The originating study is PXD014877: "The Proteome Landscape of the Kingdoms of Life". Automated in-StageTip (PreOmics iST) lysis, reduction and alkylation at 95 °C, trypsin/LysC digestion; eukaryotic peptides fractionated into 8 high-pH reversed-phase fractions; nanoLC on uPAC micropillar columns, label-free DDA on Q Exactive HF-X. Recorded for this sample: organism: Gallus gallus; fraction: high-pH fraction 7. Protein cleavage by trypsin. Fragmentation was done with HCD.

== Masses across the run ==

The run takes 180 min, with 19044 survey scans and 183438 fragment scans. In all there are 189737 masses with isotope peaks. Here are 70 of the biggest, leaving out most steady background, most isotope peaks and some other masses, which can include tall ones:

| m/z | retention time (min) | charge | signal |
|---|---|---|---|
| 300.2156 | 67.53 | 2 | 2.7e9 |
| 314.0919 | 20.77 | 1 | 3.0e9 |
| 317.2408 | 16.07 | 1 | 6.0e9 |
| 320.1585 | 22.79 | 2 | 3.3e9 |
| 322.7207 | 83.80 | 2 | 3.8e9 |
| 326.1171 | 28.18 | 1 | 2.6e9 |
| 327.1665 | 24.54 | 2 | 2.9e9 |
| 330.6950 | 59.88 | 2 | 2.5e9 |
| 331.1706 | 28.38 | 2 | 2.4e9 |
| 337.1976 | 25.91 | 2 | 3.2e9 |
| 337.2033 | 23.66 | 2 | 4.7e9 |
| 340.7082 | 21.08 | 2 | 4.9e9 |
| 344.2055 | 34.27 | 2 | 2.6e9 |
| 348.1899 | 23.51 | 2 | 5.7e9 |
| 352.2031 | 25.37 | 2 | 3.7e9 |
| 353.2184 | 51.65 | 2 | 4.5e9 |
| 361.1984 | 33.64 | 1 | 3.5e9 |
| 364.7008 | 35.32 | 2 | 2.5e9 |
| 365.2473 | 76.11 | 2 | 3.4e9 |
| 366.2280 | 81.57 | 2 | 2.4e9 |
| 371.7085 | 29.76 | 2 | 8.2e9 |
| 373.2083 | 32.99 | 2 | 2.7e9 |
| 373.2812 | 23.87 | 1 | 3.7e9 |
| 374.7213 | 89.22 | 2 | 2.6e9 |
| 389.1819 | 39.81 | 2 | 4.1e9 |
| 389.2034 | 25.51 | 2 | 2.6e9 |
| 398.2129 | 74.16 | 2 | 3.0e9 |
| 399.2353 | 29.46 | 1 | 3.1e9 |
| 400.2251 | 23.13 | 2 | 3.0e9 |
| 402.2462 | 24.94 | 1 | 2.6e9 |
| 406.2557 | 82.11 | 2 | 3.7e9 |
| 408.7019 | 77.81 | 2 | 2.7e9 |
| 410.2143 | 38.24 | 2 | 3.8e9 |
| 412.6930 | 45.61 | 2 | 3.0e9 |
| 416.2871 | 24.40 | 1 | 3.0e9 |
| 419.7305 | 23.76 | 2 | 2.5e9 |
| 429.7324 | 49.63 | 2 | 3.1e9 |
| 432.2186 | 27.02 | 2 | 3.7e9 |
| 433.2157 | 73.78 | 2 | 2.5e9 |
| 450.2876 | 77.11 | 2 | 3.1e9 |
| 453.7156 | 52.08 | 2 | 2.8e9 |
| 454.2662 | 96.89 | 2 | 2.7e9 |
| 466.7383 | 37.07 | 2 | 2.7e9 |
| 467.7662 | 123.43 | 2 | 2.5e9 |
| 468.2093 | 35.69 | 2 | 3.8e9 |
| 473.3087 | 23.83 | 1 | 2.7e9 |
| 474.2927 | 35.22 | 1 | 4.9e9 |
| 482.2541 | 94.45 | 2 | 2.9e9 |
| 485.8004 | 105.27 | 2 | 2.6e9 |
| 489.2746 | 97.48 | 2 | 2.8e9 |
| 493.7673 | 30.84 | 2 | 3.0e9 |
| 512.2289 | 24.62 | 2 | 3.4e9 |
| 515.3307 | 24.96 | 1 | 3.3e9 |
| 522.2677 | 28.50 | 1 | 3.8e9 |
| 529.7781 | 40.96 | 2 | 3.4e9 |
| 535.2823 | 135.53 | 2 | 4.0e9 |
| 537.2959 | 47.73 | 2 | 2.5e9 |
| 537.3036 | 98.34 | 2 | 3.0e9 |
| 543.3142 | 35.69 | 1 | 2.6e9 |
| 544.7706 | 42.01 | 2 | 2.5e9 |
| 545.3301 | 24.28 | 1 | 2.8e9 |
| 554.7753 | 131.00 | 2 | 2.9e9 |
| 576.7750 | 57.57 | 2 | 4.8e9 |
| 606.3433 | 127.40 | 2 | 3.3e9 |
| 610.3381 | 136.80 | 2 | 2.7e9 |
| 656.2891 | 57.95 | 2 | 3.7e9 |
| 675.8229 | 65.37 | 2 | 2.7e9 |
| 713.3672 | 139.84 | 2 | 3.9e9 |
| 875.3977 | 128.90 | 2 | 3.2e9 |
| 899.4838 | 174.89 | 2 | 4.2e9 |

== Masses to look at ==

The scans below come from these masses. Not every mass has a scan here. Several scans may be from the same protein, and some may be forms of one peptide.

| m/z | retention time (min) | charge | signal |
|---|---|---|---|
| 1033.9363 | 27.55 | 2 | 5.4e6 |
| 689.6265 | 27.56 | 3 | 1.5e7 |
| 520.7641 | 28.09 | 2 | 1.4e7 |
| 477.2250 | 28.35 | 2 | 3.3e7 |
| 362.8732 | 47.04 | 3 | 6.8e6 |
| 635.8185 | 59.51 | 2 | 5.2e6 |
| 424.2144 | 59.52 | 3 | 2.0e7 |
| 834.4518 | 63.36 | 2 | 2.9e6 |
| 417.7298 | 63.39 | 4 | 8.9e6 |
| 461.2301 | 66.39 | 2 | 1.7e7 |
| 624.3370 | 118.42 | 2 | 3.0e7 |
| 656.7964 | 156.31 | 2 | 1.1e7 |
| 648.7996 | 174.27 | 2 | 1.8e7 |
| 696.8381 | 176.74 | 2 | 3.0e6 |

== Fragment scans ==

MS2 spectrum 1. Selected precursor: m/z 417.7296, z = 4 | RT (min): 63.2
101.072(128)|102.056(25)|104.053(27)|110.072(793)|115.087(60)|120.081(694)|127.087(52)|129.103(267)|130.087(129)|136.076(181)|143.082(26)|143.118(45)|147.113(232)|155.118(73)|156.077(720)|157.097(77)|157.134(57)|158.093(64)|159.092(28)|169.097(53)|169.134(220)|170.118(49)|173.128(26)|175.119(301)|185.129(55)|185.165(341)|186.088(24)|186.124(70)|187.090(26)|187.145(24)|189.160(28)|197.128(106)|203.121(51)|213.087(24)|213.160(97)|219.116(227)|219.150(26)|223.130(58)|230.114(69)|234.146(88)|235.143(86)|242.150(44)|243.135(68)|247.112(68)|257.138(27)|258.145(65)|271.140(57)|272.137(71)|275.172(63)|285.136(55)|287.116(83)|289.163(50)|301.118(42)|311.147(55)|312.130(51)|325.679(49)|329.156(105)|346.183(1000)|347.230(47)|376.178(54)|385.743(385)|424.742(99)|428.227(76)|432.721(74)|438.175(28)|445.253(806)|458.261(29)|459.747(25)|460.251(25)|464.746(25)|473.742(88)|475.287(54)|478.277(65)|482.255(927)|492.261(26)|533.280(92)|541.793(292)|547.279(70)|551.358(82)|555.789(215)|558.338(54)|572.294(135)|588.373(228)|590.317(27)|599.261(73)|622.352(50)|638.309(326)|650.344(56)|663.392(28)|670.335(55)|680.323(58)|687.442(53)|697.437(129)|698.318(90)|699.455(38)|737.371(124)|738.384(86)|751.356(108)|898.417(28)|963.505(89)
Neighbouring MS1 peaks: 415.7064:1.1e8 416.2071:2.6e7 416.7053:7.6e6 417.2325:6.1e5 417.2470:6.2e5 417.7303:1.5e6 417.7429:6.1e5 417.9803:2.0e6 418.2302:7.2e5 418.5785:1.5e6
Peak labels: [(175.119, "y1+"), (289.163, "y2+"), (346.183, "y3+"), (445.253, "y4+"), (223.130, "y4++"), (558.338, "y5+"), (213.160, "b2+"), (663.392, "b5+"), (424.742, "b7++"), (963.505, "b8+"), (482.255, "b8++"), (555.789, "b9++"), (158.093, "y1-NH3+"), (272.137, "y2-NH3+"), (329.156, "y3-NH3+"), (428.227, "y4-NH3+"), (473.742, "b8-NH3++"), (547.279, "b9-NH3++"), (185.165, "a2+"), (129.103, "VG-CO internal"), (157.097, "VG internal"), (186.088, "GQ internal"), (271.140, "VGN internal"), (301.118, "GQD internal"), (438.175, "HGQD internal"), (101.072, "imm(Q)"), (110.072, "imm(H)"), (120.081, "imm(F)")]
Candidate: VLK[+57.0215]QHGQDFLVGNR, probability 0.45 / VLKQH[+57.0215]GQDFLVGNR, probability 0.20 / [+57.0215]-VLKQHGQDFLVGNR, probability 0.10
The peaks do not settle the modification site.

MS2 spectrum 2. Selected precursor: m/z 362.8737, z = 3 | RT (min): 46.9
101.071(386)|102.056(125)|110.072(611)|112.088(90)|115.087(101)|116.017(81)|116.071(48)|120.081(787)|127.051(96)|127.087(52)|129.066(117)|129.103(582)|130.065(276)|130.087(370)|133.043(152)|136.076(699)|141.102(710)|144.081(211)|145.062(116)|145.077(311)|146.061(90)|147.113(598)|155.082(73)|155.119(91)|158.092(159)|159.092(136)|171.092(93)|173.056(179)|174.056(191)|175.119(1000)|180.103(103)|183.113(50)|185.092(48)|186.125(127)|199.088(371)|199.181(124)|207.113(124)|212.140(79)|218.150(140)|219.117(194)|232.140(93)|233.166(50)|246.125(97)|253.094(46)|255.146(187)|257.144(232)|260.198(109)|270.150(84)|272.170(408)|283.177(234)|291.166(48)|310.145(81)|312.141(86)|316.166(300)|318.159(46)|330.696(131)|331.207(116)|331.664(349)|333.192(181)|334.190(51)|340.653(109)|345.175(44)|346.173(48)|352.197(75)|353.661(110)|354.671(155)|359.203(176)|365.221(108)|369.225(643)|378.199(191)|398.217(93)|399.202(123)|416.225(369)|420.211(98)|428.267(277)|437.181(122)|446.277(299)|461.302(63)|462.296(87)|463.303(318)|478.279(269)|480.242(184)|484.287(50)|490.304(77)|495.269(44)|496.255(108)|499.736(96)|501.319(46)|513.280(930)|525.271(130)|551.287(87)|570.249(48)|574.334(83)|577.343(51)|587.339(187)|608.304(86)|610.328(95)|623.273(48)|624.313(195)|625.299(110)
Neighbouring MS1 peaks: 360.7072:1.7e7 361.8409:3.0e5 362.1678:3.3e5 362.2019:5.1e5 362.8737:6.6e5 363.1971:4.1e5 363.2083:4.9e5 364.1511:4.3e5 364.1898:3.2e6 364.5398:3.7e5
Peak labels: [(175.119, "y1+"), (272.170, "y2+"), (359.203, "y3+"), (180.103, "y3++"), (416.225, "y4+"), (513.280, "y5+"), (257.144, "y5++"), (333.192, "b2+"), (446.277, "b3+"), (574.334, "b4+"), (158.092, "y1-NH3+"), (255.146, "y2-NH3+"), (398.217, "y4-H2O+"), (399.202, "y4-NH3+"), (495.269, "y5-H2O+"), (496.255, "y5-NH3+"), (624.313, "y6-NH3+"), (316.166, "b2-NH3+"), (428.267, "b3-H2O+"), (101.071, "imm(Q)"), (112.088, "imm(R-NH3)"), (120.081, "imm(F)")]
Candidate: K[+57.0215]FLQPGSPR, probability 0.65 / [+57.0215]-KFLQPGSPR, probability 0.20
The peaks do not settle the modification site.

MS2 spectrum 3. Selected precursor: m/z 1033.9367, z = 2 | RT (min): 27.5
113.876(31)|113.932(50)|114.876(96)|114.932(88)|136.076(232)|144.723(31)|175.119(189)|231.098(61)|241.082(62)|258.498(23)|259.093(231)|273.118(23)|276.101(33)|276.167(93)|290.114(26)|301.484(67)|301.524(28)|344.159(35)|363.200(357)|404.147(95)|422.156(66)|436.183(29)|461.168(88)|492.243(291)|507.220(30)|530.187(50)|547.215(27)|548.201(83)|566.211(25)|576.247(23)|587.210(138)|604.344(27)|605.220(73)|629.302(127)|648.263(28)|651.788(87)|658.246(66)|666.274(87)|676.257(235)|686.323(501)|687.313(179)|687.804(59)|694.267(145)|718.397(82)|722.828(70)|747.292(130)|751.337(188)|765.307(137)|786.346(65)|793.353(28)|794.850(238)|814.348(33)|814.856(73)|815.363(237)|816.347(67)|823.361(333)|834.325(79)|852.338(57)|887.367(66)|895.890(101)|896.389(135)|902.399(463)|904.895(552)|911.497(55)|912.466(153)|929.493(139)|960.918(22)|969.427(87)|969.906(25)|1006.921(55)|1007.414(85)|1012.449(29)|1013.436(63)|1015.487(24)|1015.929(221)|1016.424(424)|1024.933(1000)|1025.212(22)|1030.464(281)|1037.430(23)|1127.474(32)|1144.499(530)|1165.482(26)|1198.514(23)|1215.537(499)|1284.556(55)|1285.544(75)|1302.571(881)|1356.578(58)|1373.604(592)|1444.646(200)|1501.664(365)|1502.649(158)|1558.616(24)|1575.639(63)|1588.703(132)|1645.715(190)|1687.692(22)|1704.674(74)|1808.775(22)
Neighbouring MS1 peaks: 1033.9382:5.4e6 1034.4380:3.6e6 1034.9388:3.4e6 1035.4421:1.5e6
Peak labels: [(175.119, "y1+"), (276.167, "y2+"), (363.200, "y3+"), (492.243, "y4+"), (629.302, "y5+"), (686.323, "y6+"), (815.363, "y7+"), (902.399, "y8+"), (1030.464, "y9+"), (1144.499, "y10+"), (1215.537, "y11+"), (1302.571, "y12+"), (651.788, "y12++"), (1373.604, "y13+"), (687.313, "y13++"), (1444.646, "y14+"), (722.828, "y14++"), (1501.664, "y15+"), (751.337, "y15++"), (1588.703, "y16+"), (794.850, "y16++"), (1645.715, "y17+"), (823.361, "y17++"), (1808.775, "y18+"), (904.895, "y18++"), (259.093, "b2+"), (422.156, "b3+"), (566.211, "b5+"), (694.267, "b7+"), (765.307, "b8+"), (852.338, "b9+"), (1037.430, "b11+"), (1165.482, "b12+"), (1575.639, "b16+"), (1704.674, "b17+"), (1012.449, "y9-H2O+"), (1013.436, "y9-NH3+"), (1127.474, "y10-NH3+"), (1198.514, "y11-NH3+"), (1284.556, "y12-H2O+"), (1285.544, "y12-NH3+"), (1356.578, "y13-NH3+"), (786.346, "y16-NH3++"), (814.856, "y17-NH3++"), (895.890, "y18-H2O++"), (896.389, "y18-NH3++"), (241.082, "b2-H2O+"), (404.147, "b3-H2O+"), (461.168, "b4-H2O+"), (548.201, "b5-H2O+"), (605.220, "b6-H2O+"), (676.257, "b7-H2O+"), (747.292, "b8-H2O+"), (834.325, "b9-H2O+"), (1558.616, "b16-NH3+"), (231.098, "a2+"), (666.274, "a7+"), (1024.933, "precursor-H2O++"), (273.118, "SAN internal"), (344.159, "ASAN internal"), (136.076, "imm(Y)")]
Candidate: EEYGSGAASANQSEGHESTR, probability 0.99

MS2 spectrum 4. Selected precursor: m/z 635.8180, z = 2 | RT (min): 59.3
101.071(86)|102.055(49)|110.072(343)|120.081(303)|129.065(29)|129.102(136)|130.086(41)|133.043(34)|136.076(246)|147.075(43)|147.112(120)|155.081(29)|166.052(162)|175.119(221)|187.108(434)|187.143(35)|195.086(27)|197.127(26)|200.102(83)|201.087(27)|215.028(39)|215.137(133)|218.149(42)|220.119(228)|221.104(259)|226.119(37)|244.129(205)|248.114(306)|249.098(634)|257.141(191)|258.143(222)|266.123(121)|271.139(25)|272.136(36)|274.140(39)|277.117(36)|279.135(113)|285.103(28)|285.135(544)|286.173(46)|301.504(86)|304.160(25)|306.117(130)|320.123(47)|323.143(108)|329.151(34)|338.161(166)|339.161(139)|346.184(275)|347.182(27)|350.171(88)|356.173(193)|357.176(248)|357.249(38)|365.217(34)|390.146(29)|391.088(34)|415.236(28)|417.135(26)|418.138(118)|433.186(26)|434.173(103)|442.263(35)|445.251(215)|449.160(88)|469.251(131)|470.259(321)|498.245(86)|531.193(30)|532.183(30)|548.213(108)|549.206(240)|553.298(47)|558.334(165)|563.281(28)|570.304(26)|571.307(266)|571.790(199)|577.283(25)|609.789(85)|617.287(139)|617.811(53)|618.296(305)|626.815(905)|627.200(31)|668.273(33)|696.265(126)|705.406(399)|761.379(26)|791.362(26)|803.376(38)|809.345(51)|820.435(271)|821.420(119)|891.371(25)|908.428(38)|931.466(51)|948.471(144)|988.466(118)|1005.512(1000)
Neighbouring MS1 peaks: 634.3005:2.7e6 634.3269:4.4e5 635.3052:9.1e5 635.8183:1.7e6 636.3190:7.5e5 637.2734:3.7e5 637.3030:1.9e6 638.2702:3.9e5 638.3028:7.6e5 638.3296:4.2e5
Peak labels: [(175.119, "y1+"), (346.184, "y3+"), (445.251, "y4+"), (558.334, "y5+"), (705.406, "y6+"), (820.435, "y7+"), (948.471, "y8+"), (1005.512, "y9+"), (571.790, "y10++"), (266.123, "b2+"), (323.143, "b3+"), (272.136, "y2-NH3+"), (329.151, "y3-NH3+"), (931.466, "y8-NH3+"), (988.466, "y9-NH3+"), (563.281, "y10-NH3++"), (248.114, "b2-H2O+"), (249.098, "b2-NH3+"), (306.117, "b3-NH3+"), (433.186, "b4-H2O+"), (434.173, "b4-NH3+"), (548.213, "b5-H2O+"), (549.206, "b5-NH3+"), (696.265, "b6-NH3+"), (809.345, "b7-NH3+"), (908.428, "b8-NH3+"), (101.071, "a1+"), (626.815, "precursor-H2O++"), (195.086, "HG internal"), (271.139, "VGN internal"), (110.072, "imm(H)"), (120.081, "imm(F)")]
Candidate: QHGQDFLVGNR, probability 0.99

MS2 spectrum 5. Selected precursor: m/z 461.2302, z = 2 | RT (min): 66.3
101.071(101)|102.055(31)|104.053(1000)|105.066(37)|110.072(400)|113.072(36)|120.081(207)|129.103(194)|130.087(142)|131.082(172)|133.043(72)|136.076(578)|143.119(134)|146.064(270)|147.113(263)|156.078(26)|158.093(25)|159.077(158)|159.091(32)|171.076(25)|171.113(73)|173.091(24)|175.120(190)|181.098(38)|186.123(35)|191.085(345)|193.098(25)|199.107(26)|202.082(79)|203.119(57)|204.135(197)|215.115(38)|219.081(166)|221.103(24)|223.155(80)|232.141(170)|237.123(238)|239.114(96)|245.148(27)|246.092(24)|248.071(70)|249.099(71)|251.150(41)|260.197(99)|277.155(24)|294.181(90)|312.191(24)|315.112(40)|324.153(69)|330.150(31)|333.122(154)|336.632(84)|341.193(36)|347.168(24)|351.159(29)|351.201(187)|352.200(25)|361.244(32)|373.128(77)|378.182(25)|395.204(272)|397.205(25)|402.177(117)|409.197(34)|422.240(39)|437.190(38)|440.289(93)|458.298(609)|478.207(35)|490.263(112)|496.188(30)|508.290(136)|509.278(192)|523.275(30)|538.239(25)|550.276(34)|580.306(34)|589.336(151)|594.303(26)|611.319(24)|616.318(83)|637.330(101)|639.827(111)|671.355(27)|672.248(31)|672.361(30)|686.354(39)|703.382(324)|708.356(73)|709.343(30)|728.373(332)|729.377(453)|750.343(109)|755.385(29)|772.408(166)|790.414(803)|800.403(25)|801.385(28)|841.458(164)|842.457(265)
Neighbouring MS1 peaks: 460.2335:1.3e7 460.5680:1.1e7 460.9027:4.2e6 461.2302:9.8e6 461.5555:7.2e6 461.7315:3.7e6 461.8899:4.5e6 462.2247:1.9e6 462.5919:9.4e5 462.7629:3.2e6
Peak labels: [(147.113, "y1+"), (260.197, "y2+"), (361.244, "y3+"), (458.298, "y4+"), (589.336, "y5+"), (703.382, "y6+"), (790.414, "y7+"), (219.081, "b2+"), (333.122, "b3+"), (129.103, "y1-H2O+"), (130.087, "y1-NH3+"), (440.289, "y4-H2O+"), (686.354, "y6-NH3+"), (772.408, "y7-H2O+"), (315.112, "b3-H2O+"), (191.085, "a2+"), (294.181, "PTI-H2O internal"), (312.191, "PTI internal"), (330.150, "MPT internal"), (104.053, "imm(M)")]
Candidate: MSNMPTIK, probability 0.99
Apparently also in the isolation window: TGNQHLGYLYGR [z=3] - b2+ 159.077, y1+ 175.120, y2+ 232.141, y3+ 395.204, y4+ 508.290, b5+ 538.239, y5+ 671.355, y6+ 728.373, y7+ 841.458

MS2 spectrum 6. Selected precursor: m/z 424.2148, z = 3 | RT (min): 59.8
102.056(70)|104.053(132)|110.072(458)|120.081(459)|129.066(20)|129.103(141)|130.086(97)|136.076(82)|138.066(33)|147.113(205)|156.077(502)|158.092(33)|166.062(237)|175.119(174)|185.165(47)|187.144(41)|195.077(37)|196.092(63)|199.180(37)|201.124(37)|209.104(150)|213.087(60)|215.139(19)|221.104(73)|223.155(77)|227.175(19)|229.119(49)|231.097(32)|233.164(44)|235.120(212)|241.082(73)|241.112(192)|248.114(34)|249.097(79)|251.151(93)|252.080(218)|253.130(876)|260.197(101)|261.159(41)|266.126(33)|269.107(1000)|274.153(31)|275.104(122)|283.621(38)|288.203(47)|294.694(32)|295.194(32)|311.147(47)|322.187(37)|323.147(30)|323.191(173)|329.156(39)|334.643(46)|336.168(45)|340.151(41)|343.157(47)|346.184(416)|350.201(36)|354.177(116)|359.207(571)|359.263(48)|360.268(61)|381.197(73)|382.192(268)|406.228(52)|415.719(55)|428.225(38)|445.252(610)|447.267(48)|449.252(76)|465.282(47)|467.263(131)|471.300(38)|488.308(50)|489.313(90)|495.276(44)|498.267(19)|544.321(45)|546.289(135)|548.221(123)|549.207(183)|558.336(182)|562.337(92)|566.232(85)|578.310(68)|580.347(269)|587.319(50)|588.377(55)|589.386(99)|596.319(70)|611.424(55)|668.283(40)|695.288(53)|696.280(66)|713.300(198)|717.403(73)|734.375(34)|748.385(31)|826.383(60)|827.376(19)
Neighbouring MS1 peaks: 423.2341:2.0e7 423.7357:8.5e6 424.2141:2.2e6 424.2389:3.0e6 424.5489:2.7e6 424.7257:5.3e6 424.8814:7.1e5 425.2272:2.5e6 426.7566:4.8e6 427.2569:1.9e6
The same neutral mass as scan 4, at another charge and at about the same time. Shared peaks include scan 4's b2+, b3+, y1+, y3+, y4+ and y5+.
Peak labels: [(175.119, "y1+"), (346.184, "y3+"), (445.252, "y4+"), (558.336, "y5+"), (266.126, "b2+"), (323.147, "b3+"), (566.232, "b5+"), (283.621, "b5++"), (713.300, "b6+"), (826.383, "b7+"), (158.092, "y1-NH3+"), (329.156, "y3-NH3+"), (428.225, "y4-NH3+"), (248.114, "b2-H2O+"), (249.097, "b2-NH3+"), (548.221, "b5-H2O+"), (549.207, "b5-NH3+"), (275.104, "b5-NH3++"), (695.288, "b6-H2O+"), (696.280, "b6-NH3+"), (110.072, "imm(H)"), (120.081, "imm(F)")]
Candidate: QHGQDFLVGNR, probability 0.99

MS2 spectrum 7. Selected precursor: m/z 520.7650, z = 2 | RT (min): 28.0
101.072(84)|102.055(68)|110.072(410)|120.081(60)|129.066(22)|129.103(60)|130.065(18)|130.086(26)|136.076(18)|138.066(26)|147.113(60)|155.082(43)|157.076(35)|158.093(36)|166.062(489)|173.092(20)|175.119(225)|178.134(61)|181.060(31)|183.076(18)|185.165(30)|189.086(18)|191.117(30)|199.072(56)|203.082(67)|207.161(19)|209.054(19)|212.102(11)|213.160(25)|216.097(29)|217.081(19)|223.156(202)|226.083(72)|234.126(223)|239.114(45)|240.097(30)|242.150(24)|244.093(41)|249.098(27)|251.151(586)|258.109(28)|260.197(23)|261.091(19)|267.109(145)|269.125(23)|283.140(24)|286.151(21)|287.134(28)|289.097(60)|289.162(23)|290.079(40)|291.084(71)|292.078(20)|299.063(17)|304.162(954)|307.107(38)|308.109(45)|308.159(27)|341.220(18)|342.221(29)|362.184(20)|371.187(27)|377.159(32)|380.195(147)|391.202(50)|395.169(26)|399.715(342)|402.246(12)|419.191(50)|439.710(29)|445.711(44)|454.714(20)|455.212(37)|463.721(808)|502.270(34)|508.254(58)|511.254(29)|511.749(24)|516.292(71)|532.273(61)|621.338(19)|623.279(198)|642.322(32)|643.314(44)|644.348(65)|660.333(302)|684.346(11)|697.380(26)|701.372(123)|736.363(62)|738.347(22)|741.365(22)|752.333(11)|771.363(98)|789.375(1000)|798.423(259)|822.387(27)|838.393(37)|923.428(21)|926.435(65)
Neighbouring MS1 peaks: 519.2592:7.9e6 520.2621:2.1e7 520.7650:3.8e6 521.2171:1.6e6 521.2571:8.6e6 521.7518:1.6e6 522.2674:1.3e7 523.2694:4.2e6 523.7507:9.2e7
Peak labels: [(175.119, "y1+"), (304.162, "y2+"), (419.191, "y3+"), (532.273, "y4+"), (660.333, "y5+"), (789.375, "y6+"), (926.435, "y7+"), (463.721, "y7++"), (251.151, "b2+"), (380.195, "b3+"), (508.254, "b4+"), (621.338, "b5+"), (736.363, "b6+"), (158.093, "y1-NH3+"), (286.151, "y2-H2O+"), (287.134, "y2-NH3+"), (642.322, "y5-H2O+"), (771.363, "y6-H2O+"), (454.714, "y7-H2O++"), (455.212, "y7-NH3++"), (362.184, "b3-H2O+"), (223.156, "a2+"), (511.254, "precursor-H2O++"), (511.749, "precursor-NH3++"), (239.114, "HE-CO internal"), (240.097, "EQ-H2O internal"), (242.150, "QI internal"), (249.098, "HE-H2O internal"), (258.109, "EQ internal"), (267.109, "HE internal"), (377.159, "HEQ-H2O internal"), (395.169, "HEQ internal"), (101.072, "imm(Q)"), (102.055, "imm(E)"), (110.072, "imm(H)")]
Candidate: IHEQIDER via the M+1 peak, probability 0.99

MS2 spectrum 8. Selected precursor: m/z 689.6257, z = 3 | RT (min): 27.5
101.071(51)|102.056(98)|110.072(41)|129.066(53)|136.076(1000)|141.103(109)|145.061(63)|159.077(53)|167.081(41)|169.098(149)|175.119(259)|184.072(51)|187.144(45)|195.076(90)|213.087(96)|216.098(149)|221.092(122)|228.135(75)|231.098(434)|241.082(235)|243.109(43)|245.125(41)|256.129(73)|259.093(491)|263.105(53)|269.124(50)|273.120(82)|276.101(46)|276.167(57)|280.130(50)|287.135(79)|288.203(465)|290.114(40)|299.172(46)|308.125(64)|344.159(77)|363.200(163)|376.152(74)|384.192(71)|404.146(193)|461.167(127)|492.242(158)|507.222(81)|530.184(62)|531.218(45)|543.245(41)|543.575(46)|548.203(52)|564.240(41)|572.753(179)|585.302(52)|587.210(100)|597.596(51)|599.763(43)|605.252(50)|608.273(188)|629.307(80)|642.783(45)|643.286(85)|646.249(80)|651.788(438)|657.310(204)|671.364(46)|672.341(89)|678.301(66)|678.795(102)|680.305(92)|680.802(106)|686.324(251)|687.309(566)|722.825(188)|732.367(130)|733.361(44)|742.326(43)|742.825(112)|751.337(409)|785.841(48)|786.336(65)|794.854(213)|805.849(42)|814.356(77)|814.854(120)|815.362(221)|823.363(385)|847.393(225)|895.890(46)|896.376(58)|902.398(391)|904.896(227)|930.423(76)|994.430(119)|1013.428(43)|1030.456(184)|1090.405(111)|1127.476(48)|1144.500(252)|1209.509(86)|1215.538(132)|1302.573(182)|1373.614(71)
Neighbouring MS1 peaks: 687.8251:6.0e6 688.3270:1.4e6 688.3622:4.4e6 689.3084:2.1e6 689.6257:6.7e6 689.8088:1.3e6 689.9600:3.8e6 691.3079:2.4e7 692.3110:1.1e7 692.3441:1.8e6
The same neutral mass as scan 3, at another charge and at about the same time. Shared peaks include that scan's y12++, y13+, y13++, y14++, y15++, y16++, y17++ and y18++.
Peak labels: [(175.119, "y1+"), (276.167, "y2+"), (363.200, "y3+"), (492.242, "y4+"), (629.307, "y5+"), (686.324, "y6+"), (815.362, "y7+"), (902.398, "y8+"), (1030.456, "y9+"), (1144.500, "y10+"), (572.753, "y10++"), (1215.538, "y11+"), (608.273, "y11++"), (1302.573, "y12+"), (651.788, "y12++"), (1373.614, "y13+"), (687.309, "y13++"), (722.825, "y14++"), (751.337, "y15++"), (794.854, "y16++"), (823.363, "y17++"), (904.896, "y18++"), (259.093, "b2+"), (1013.428, "y9-NH3+"), (507.222, "y9-NH3++"), (1127.476, "y10-NH3+"), (564.240, "y10-NH3++"), (599.763, "y11-NH3++"), (642.783, "y12-H2O++"), (678.301, "y13-H2O++"), (678.795, "y13-NH3++"), (742.326, "y15-H2O++"), (742.825, "y15-NH3++"), (785.841, "y16-H2O++"), (786.336, "y16-NH3++"), (814.356, "y17-H2O++"), (814.854, "y17-NH3++"), (895.890, "y18-H2O++"), (896.376, "y18-NH3++"), (241.082, "b2-H2O+"), (404.146, "b3-H2O+"), (461.167, "b4-H2O+"), (548.203, "b5-H2O+"), (102.056, "a1+"), (231.098, "a2+"), (129.066, "GA internal"), (145.061, "GS internal"), (159.077, "AS internal"), (216.098, "QS internal"), (221.092, "YG internal"), (243.109, "NQ internal"), (273.120, "SAN internal"), (287.135, "SGAA internal"), (290.114, "YGS-H2O internal"), (308.125, "YGS internal"), (344.159, "ASAN internal"), (101.071, "imm(Q)"), (110.072, "imm(H)"), (136.076, "imm(Y)")]
Candidate: EEYGSGAASANQSEGHESTR, probability 0.99

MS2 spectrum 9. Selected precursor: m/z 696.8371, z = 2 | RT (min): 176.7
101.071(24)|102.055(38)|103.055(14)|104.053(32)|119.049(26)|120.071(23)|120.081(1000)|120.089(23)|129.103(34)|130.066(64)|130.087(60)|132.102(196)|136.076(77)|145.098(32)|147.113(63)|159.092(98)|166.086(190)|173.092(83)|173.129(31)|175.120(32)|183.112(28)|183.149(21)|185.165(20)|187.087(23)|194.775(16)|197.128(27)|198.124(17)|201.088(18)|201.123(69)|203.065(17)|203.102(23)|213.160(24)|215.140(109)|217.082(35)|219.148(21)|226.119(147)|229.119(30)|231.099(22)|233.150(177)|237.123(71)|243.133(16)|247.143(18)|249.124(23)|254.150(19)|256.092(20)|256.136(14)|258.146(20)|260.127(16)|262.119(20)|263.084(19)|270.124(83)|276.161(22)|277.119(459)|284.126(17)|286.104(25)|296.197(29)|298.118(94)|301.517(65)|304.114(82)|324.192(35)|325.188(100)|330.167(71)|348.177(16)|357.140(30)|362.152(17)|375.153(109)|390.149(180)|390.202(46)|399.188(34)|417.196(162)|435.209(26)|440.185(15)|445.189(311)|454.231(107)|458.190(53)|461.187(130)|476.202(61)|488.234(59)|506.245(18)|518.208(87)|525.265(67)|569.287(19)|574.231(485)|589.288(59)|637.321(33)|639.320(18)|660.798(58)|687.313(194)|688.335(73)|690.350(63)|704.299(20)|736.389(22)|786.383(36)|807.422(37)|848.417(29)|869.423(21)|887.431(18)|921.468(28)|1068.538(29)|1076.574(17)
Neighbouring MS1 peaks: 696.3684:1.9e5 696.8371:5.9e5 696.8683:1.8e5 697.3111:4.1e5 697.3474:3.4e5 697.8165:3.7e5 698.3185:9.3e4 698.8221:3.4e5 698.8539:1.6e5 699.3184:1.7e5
Peak labels: [(132.102, "y1+"), (233.150, "y2+"), (348.177, "y3+"), (435.209, "y4+"), (506.245, "y5+"), (298.118, "b2+"), (445.189, "b3+"), (574.231, "b4+"), (687.313, "b5+"), (786.383, "b6+"), (887.431, "b7+"), (215.140, "y2-H2O+"), (330.167, "y3-H2O+"), (488.234, "y5-H2O+"), (589.288, "y6-H2O+"), (869.423, "b7-H2O+"), (270.124, "a2+"), (417.196, "a3+"), (145.098, "TA-CO internal"), (173.092, "TA internal"), (173.129, "VT-CO internal"), (183.112, "VT-H2O internal"), (185.165, "LV-CO internal"), (201.123, "VT internal"), (203.065, "SD internal"), (213.160, "LV internal"), (217.082, "DT internal"), (243.133, "EL internal"), (249.124, "FE-CO internal"), (260.127, "TAS internal"), (277.119, "FE internal"), (286.104, "SDT-H2O internal"), (304.114, "SDT internal"), (375.153, "TASD internal"), (390.202, "FEL internal"), (101.071, "imm(Q)"), (102.055, "imm(E)"), (120.081, "imm(F)"), (159.092, "imm(W)")]
Candidate: [-17.0265]-QWFELVTASDTL, probability 0.99

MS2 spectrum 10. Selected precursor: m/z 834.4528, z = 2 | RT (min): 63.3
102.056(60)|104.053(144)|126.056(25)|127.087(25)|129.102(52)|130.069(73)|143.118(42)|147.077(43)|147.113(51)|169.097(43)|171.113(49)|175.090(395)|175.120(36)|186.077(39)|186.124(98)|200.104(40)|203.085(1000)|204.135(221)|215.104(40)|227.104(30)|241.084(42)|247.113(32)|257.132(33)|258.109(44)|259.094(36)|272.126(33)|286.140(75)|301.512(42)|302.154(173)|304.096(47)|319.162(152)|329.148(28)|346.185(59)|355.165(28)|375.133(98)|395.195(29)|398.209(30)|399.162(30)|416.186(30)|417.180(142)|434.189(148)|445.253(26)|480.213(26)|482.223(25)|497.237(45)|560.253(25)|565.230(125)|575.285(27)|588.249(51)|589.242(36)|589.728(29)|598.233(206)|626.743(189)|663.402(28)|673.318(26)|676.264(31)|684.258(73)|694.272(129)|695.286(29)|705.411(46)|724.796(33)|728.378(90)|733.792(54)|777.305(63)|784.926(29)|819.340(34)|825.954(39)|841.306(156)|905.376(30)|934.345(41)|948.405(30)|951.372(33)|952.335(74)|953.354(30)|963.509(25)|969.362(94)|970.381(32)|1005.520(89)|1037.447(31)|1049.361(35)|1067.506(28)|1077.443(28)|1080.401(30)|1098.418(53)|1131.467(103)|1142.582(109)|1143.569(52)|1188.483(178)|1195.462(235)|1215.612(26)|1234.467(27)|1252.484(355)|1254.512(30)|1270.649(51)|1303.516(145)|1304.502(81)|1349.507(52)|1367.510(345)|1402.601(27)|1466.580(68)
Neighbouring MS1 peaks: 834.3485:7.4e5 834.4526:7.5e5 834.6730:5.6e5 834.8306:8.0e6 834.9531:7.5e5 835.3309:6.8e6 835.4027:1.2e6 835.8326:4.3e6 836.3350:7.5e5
Peak labels: none
Candidate: not identified

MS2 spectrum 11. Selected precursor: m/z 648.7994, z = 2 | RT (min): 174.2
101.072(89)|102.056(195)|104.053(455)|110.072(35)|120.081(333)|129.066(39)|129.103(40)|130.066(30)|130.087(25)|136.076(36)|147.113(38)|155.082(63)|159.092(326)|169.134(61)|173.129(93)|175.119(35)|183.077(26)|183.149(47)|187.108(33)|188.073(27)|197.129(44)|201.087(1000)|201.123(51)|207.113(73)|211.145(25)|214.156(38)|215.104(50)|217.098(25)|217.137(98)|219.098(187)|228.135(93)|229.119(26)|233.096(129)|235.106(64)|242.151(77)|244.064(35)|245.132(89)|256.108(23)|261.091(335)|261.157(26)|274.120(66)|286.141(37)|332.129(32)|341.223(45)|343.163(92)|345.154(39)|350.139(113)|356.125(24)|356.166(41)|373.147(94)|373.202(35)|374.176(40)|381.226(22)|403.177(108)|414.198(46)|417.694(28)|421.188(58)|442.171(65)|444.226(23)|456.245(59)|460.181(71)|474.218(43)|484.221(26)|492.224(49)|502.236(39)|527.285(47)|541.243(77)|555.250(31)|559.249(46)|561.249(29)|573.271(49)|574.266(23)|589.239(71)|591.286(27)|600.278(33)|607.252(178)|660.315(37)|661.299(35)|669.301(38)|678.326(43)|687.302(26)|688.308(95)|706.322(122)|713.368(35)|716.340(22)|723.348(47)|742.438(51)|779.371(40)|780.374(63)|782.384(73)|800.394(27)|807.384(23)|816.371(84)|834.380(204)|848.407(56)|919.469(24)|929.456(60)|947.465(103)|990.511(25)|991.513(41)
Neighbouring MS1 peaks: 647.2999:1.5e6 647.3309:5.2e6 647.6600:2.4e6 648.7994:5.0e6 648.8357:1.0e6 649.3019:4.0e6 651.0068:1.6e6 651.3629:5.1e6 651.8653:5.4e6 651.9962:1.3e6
Peak labels: [(219.098, "y2+"), (350.139, "y3+"), (591.286, "y5+"), (235.106, "b2+"), (421.188, "b3+"), (492.224, "b4+"), (607.252, "b5+"), (706.322, "b6+"), (834.380, "b7+"), (947.465, "b8+"), (201.087, "y2-H2O+"), (332.129, "y3-H2O+"), (573.271, "y5-H2O+"), (217.098, "b2-H2O+"), (403.177, "b3-H2O+"), (474.218, "b4-H2O+"), (589.239, "b5-H2O+"), (688.308, "b6-H2O+"), (816.371, "b7-H2O+"), (929.456, "b8-H2O+"), (207.113, "a2+"), (678.326, "a6+"), (919.469, "a8+"), (187.108, "DV-CO internal"), (214.156, "QL-CO internal"), (215.104, "DV internal"), (217.137, "LM-CO internal"), (228.135, "VQ internal"), (233.096, "ME-CO internal"), (242.151, "QL internal"), (245.132, "LM internal"), (256.108, "SW-H2O internal"), (261.091, "ME internal"), (274.120, "SW internal"), (286.141, "ADV internal"), (343.163, "DVQ internal"), (345.154, "SWA internal"), (356.166, "LME-H2O internal"), (374.176, "LME internal"), (414.198, "ADVQ internal"), (456.245, "DVQL internal"), (460.181, "SWAD internal"), (502.236, "QLME internal"), (101.072, "imm(Q)"), (102.056, "imm(E)"), (104.053, "imm(M)"), (120.081, "imm(F)"), (159.092, "imm(W)")]
Candidate: FSWADVQLMEA, probability 0.99

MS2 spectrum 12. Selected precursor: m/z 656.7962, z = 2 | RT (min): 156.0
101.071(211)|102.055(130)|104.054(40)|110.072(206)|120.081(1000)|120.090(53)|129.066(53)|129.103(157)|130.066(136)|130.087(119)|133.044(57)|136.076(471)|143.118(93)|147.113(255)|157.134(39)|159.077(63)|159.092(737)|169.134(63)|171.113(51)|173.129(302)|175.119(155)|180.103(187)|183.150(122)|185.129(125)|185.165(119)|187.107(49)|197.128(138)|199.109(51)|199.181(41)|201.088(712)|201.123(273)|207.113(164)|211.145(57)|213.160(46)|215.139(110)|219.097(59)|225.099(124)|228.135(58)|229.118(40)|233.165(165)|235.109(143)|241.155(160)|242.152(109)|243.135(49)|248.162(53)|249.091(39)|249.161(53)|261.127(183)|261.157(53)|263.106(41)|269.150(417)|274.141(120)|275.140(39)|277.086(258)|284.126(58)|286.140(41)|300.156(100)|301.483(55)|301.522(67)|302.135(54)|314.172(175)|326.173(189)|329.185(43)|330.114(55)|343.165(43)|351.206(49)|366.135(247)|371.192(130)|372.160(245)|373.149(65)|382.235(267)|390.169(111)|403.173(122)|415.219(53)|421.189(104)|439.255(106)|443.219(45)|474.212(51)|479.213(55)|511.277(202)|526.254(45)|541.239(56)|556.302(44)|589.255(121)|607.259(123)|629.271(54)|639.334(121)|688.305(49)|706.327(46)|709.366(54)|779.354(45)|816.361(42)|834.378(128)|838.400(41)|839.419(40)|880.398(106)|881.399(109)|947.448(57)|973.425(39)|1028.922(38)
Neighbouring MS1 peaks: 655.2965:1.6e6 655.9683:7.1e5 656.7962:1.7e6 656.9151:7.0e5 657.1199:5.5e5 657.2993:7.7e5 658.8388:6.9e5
Against scan 11, the neutral mass is about 15.99 Da heavier. Recurring here: scan 11's b2+, b3+, b5+, b6+, b7+, b8+ and y2+. Shifted by that mass: scan 11's y3+ to 366.135.
Peak labels: [(219.097, "y2+"), (366.135, "y3+"), (479.213, "y4+"), (235.109, "b2+"), (421.189, "b3+"), (607.259, "b5+"), (706.327, "b6+"), (834.378, "b7+"), (947.448, "b8+"), (201.088, "y2-H2O+"), (302.135, "y3-CH4SO+"), (415.219, "y4-CH4SO+"), (589.255, "y5-H2O+"), (403.173, "b3-H2O+"), (474.212, "b4-H2O+"), (688.305, "b6-H2O+"), (816.361, "b7-H2O+"), (207.113, "a2+"), (286.140, "ADV internal"), (343.165, "DVQ internal"), (372.160, "LM[+15.9949]E-H2O internal"), (373.149, "WAD internal"), (390.169, "LM[+15.9949]E internal"), (101.071, "imm(Q)"), (102.055, "imm(E)"), (104.054, "imm(M)"), (120.081, "imm(F)"), (159.092, "imm(W)")]
Candidate: FSWADVQLM[+15.9949]EA, probability 0.99

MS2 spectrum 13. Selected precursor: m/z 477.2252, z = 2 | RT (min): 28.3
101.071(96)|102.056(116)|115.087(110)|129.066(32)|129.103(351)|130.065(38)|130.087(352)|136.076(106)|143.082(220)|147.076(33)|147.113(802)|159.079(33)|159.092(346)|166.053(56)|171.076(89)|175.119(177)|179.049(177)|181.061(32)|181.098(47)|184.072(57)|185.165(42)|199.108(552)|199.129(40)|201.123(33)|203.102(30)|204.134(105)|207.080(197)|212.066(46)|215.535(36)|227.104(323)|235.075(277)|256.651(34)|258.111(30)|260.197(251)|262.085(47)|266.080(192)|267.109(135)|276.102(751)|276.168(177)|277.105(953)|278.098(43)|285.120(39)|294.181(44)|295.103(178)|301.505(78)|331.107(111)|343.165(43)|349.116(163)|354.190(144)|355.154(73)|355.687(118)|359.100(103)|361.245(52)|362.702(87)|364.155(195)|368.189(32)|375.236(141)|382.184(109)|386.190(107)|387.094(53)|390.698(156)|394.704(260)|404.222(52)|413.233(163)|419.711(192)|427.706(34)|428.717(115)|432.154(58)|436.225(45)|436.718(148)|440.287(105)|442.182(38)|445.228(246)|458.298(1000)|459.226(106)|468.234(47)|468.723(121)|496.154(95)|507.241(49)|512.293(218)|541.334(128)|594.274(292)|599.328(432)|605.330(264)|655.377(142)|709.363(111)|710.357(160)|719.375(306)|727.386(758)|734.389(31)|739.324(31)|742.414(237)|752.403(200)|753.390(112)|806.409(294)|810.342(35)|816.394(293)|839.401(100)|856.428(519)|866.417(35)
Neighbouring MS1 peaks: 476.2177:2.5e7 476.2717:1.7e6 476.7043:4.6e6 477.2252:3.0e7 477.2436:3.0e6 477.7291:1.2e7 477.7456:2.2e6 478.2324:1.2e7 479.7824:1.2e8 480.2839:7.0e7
Against scan 5, the neutral mass is about 31.99 Da heavier. Shared peaks include that scan's y1+, y2+, y3+ and y4+.
Peak labels: [(147.113, "y1+"), (260.197, "y2+"), (361.245, "y3+"), (458.298, "y4+"), (605.330, "y5+"), (719.375, "y6+"), (806.409, "y7+"), (235.075, "b2+"), (349.116, "b3+"), (496.154, "b4+"), (129.103, "y1-H2O+"), (130.087, "y1-NH3+"), (440.287, "y4-H2O+"), (541.334, "y5-CH4SO+"), (655.377, "y6-CH4SO+"), (742.414, "y7-CH4SO+"), (394.704, "y7-H2O++"), (171.076, "b2-CH4SO+"), (285.120, "b3-CH4SO+"), (331.107, "b3-H2O+"), (432.154, "b4-CH4SO+"), (207.080, "a2+"), (445.228, "precursor-CH4SO++"), (459.226, "M[+15.9949]PTI internal")]
Candidate: M[+15.9949]SNM[+15.9949]PTIK, probability 0.99

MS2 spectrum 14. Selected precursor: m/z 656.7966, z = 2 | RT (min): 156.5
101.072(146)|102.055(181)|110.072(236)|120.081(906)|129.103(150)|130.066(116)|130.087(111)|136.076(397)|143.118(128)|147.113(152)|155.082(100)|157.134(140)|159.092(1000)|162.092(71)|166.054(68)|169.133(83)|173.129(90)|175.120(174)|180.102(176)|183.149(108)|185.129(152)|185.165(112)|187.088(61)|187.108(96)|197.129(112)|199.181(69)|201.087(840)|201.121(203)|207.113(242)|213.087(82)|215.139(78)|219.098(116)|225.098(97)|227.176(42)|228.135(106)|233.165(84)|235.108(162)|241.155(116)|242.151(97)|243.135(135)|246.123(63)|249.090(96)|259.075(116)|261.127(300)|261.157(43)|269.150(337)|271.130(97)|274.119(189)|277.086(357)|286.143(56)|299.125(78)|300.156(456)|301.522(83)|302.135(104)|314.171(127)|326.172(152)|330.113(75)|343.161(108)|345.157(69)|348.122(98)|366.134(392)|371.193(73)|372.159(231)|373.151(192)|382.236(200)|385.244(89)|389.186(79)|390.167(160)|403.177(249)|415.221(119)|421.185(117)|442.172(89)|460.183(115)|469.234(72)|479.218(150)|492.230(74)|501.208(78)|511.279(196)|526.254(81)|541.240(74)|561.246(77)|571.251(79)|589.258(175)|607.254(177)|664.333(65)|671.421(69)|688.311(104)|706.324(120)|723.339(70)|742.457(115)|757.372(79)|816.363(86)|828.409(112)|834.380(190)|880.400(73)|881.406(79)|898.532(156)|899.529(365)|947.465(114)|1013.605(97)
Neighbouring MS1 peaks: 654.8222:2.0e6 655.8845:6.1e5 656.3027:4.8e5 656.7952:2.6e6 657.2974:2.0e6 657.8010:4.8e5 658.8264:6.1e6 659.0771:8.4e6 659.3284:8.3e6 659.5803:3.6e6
Same precursor as scan 12. Shared peaks include that scan's b3+, b5+, b6+, b7+, b8+, y2+, y3+ and y4+.
Peak labels: [(219.098, "y2+"), (366.134, "y3+"), (479.218, "y4+"), (235.108, "b2+"), (421.185, "b3+"), (492.230, "b4+"), (607.254, "b5+"), (706.324, "b6+"), (834.380, "b7+"), (947.465, "b8+"), (201.087, "y2-H2O+"), (302.135, "y3-CH4SO+"), (348.122, "y3-H2O+"), (415.221, "y4-CH4SO+"), (757.372, "y7-CH4SO+"), (828.409, "y8-CH4SO+"), (403.177, "b3-H2O+"), (688.311, "b6-H2O+"), (816.363, "b7-H2O+"), (207.113, "a2+"), (286.143, "ADV internal"), (343.161, "DVQ internal"), (345.157, "SWA internal"), (372.159, "LM[+15.9949]E-H2O internal"), (373.151, "WAD internal"), (389.186, "QLM[+15.9949] internal"), (390.167, "LM[+15.9949]E internal"), (460.183, "SWAD internal"), (101.072, "imm(Q)"), (102.055, "imm(E)"), (120.081, "imm(F)"), (159.092, "imm(W)")]
Candidate: FSWADVQLM[+15.9949]EA, probability 0.99

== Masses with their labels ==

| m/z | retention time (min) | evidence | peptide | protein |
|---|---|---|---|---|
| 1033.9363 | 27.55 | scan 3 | EEYGSGAASANQSEGHESTR | MDN1 |
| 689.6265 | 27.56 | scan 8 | EEYGSGAASANQSEGHESTR | MDN1 |
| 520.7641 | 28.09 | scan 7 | IHEQIDER via the M+1 peak | MDN1 |
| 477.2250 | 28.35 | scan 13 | M[+15.9949]SNM[+15.9949]PTIK | glutathione transferase (Q9W6J2) |
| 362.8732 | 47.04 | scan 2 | K[+57.0215]FLQPGSPR (site uncertain) | glutathione transferase (Q9W6J2) (or a close relative) |
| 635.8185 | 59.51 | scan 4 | QHGQDFLVGNR | glutathione transferase (Q9W6J2) |
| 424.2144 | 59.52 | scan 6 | QHGQDFLVGNR | glutathione transferase (Q9W6J2) |
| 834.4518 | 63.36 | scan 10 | unassigned | - |
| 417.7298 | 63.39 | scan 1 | VLK[+57.0215]QHGQDFLVGNR (only a guess) | glutathione transferase (Q9W6J2), if the peptide is right |
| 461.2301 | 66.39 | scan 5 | MSNMPTIK | glutathione transferase (Q9W6J2) |
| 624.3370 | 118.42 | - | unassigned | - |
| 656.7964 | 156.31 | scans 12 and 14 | FSWADVQLM[+15.9949]EA | glutathione transferase (Q9W6J2) |
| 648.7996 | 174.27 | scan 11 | FSWADVQLMEA | glutathione transferase (Q9W6J2) |
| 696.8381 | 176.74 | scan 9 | [-17.0265]-QWFELVTASDTL | MDN1 |

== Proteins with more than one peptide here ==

- Scans 2, 4, 5, 6, 11, 12, 13 and 14: 4 peptides of glutathione transferase (Q9W6J2). These scans cover residues 142-163 and 188-204 of its 223 residues. 1 of the peptides could also come from a close relative. Scan 1 may belong here too.
- Scans 3, 7, 8 and 9: 3 peptides of Midasin (MDN1, A0A8V0XG49). These scans cover residues 4829-4836, 5044-5063 and 5564-5575 of its 5575 residues.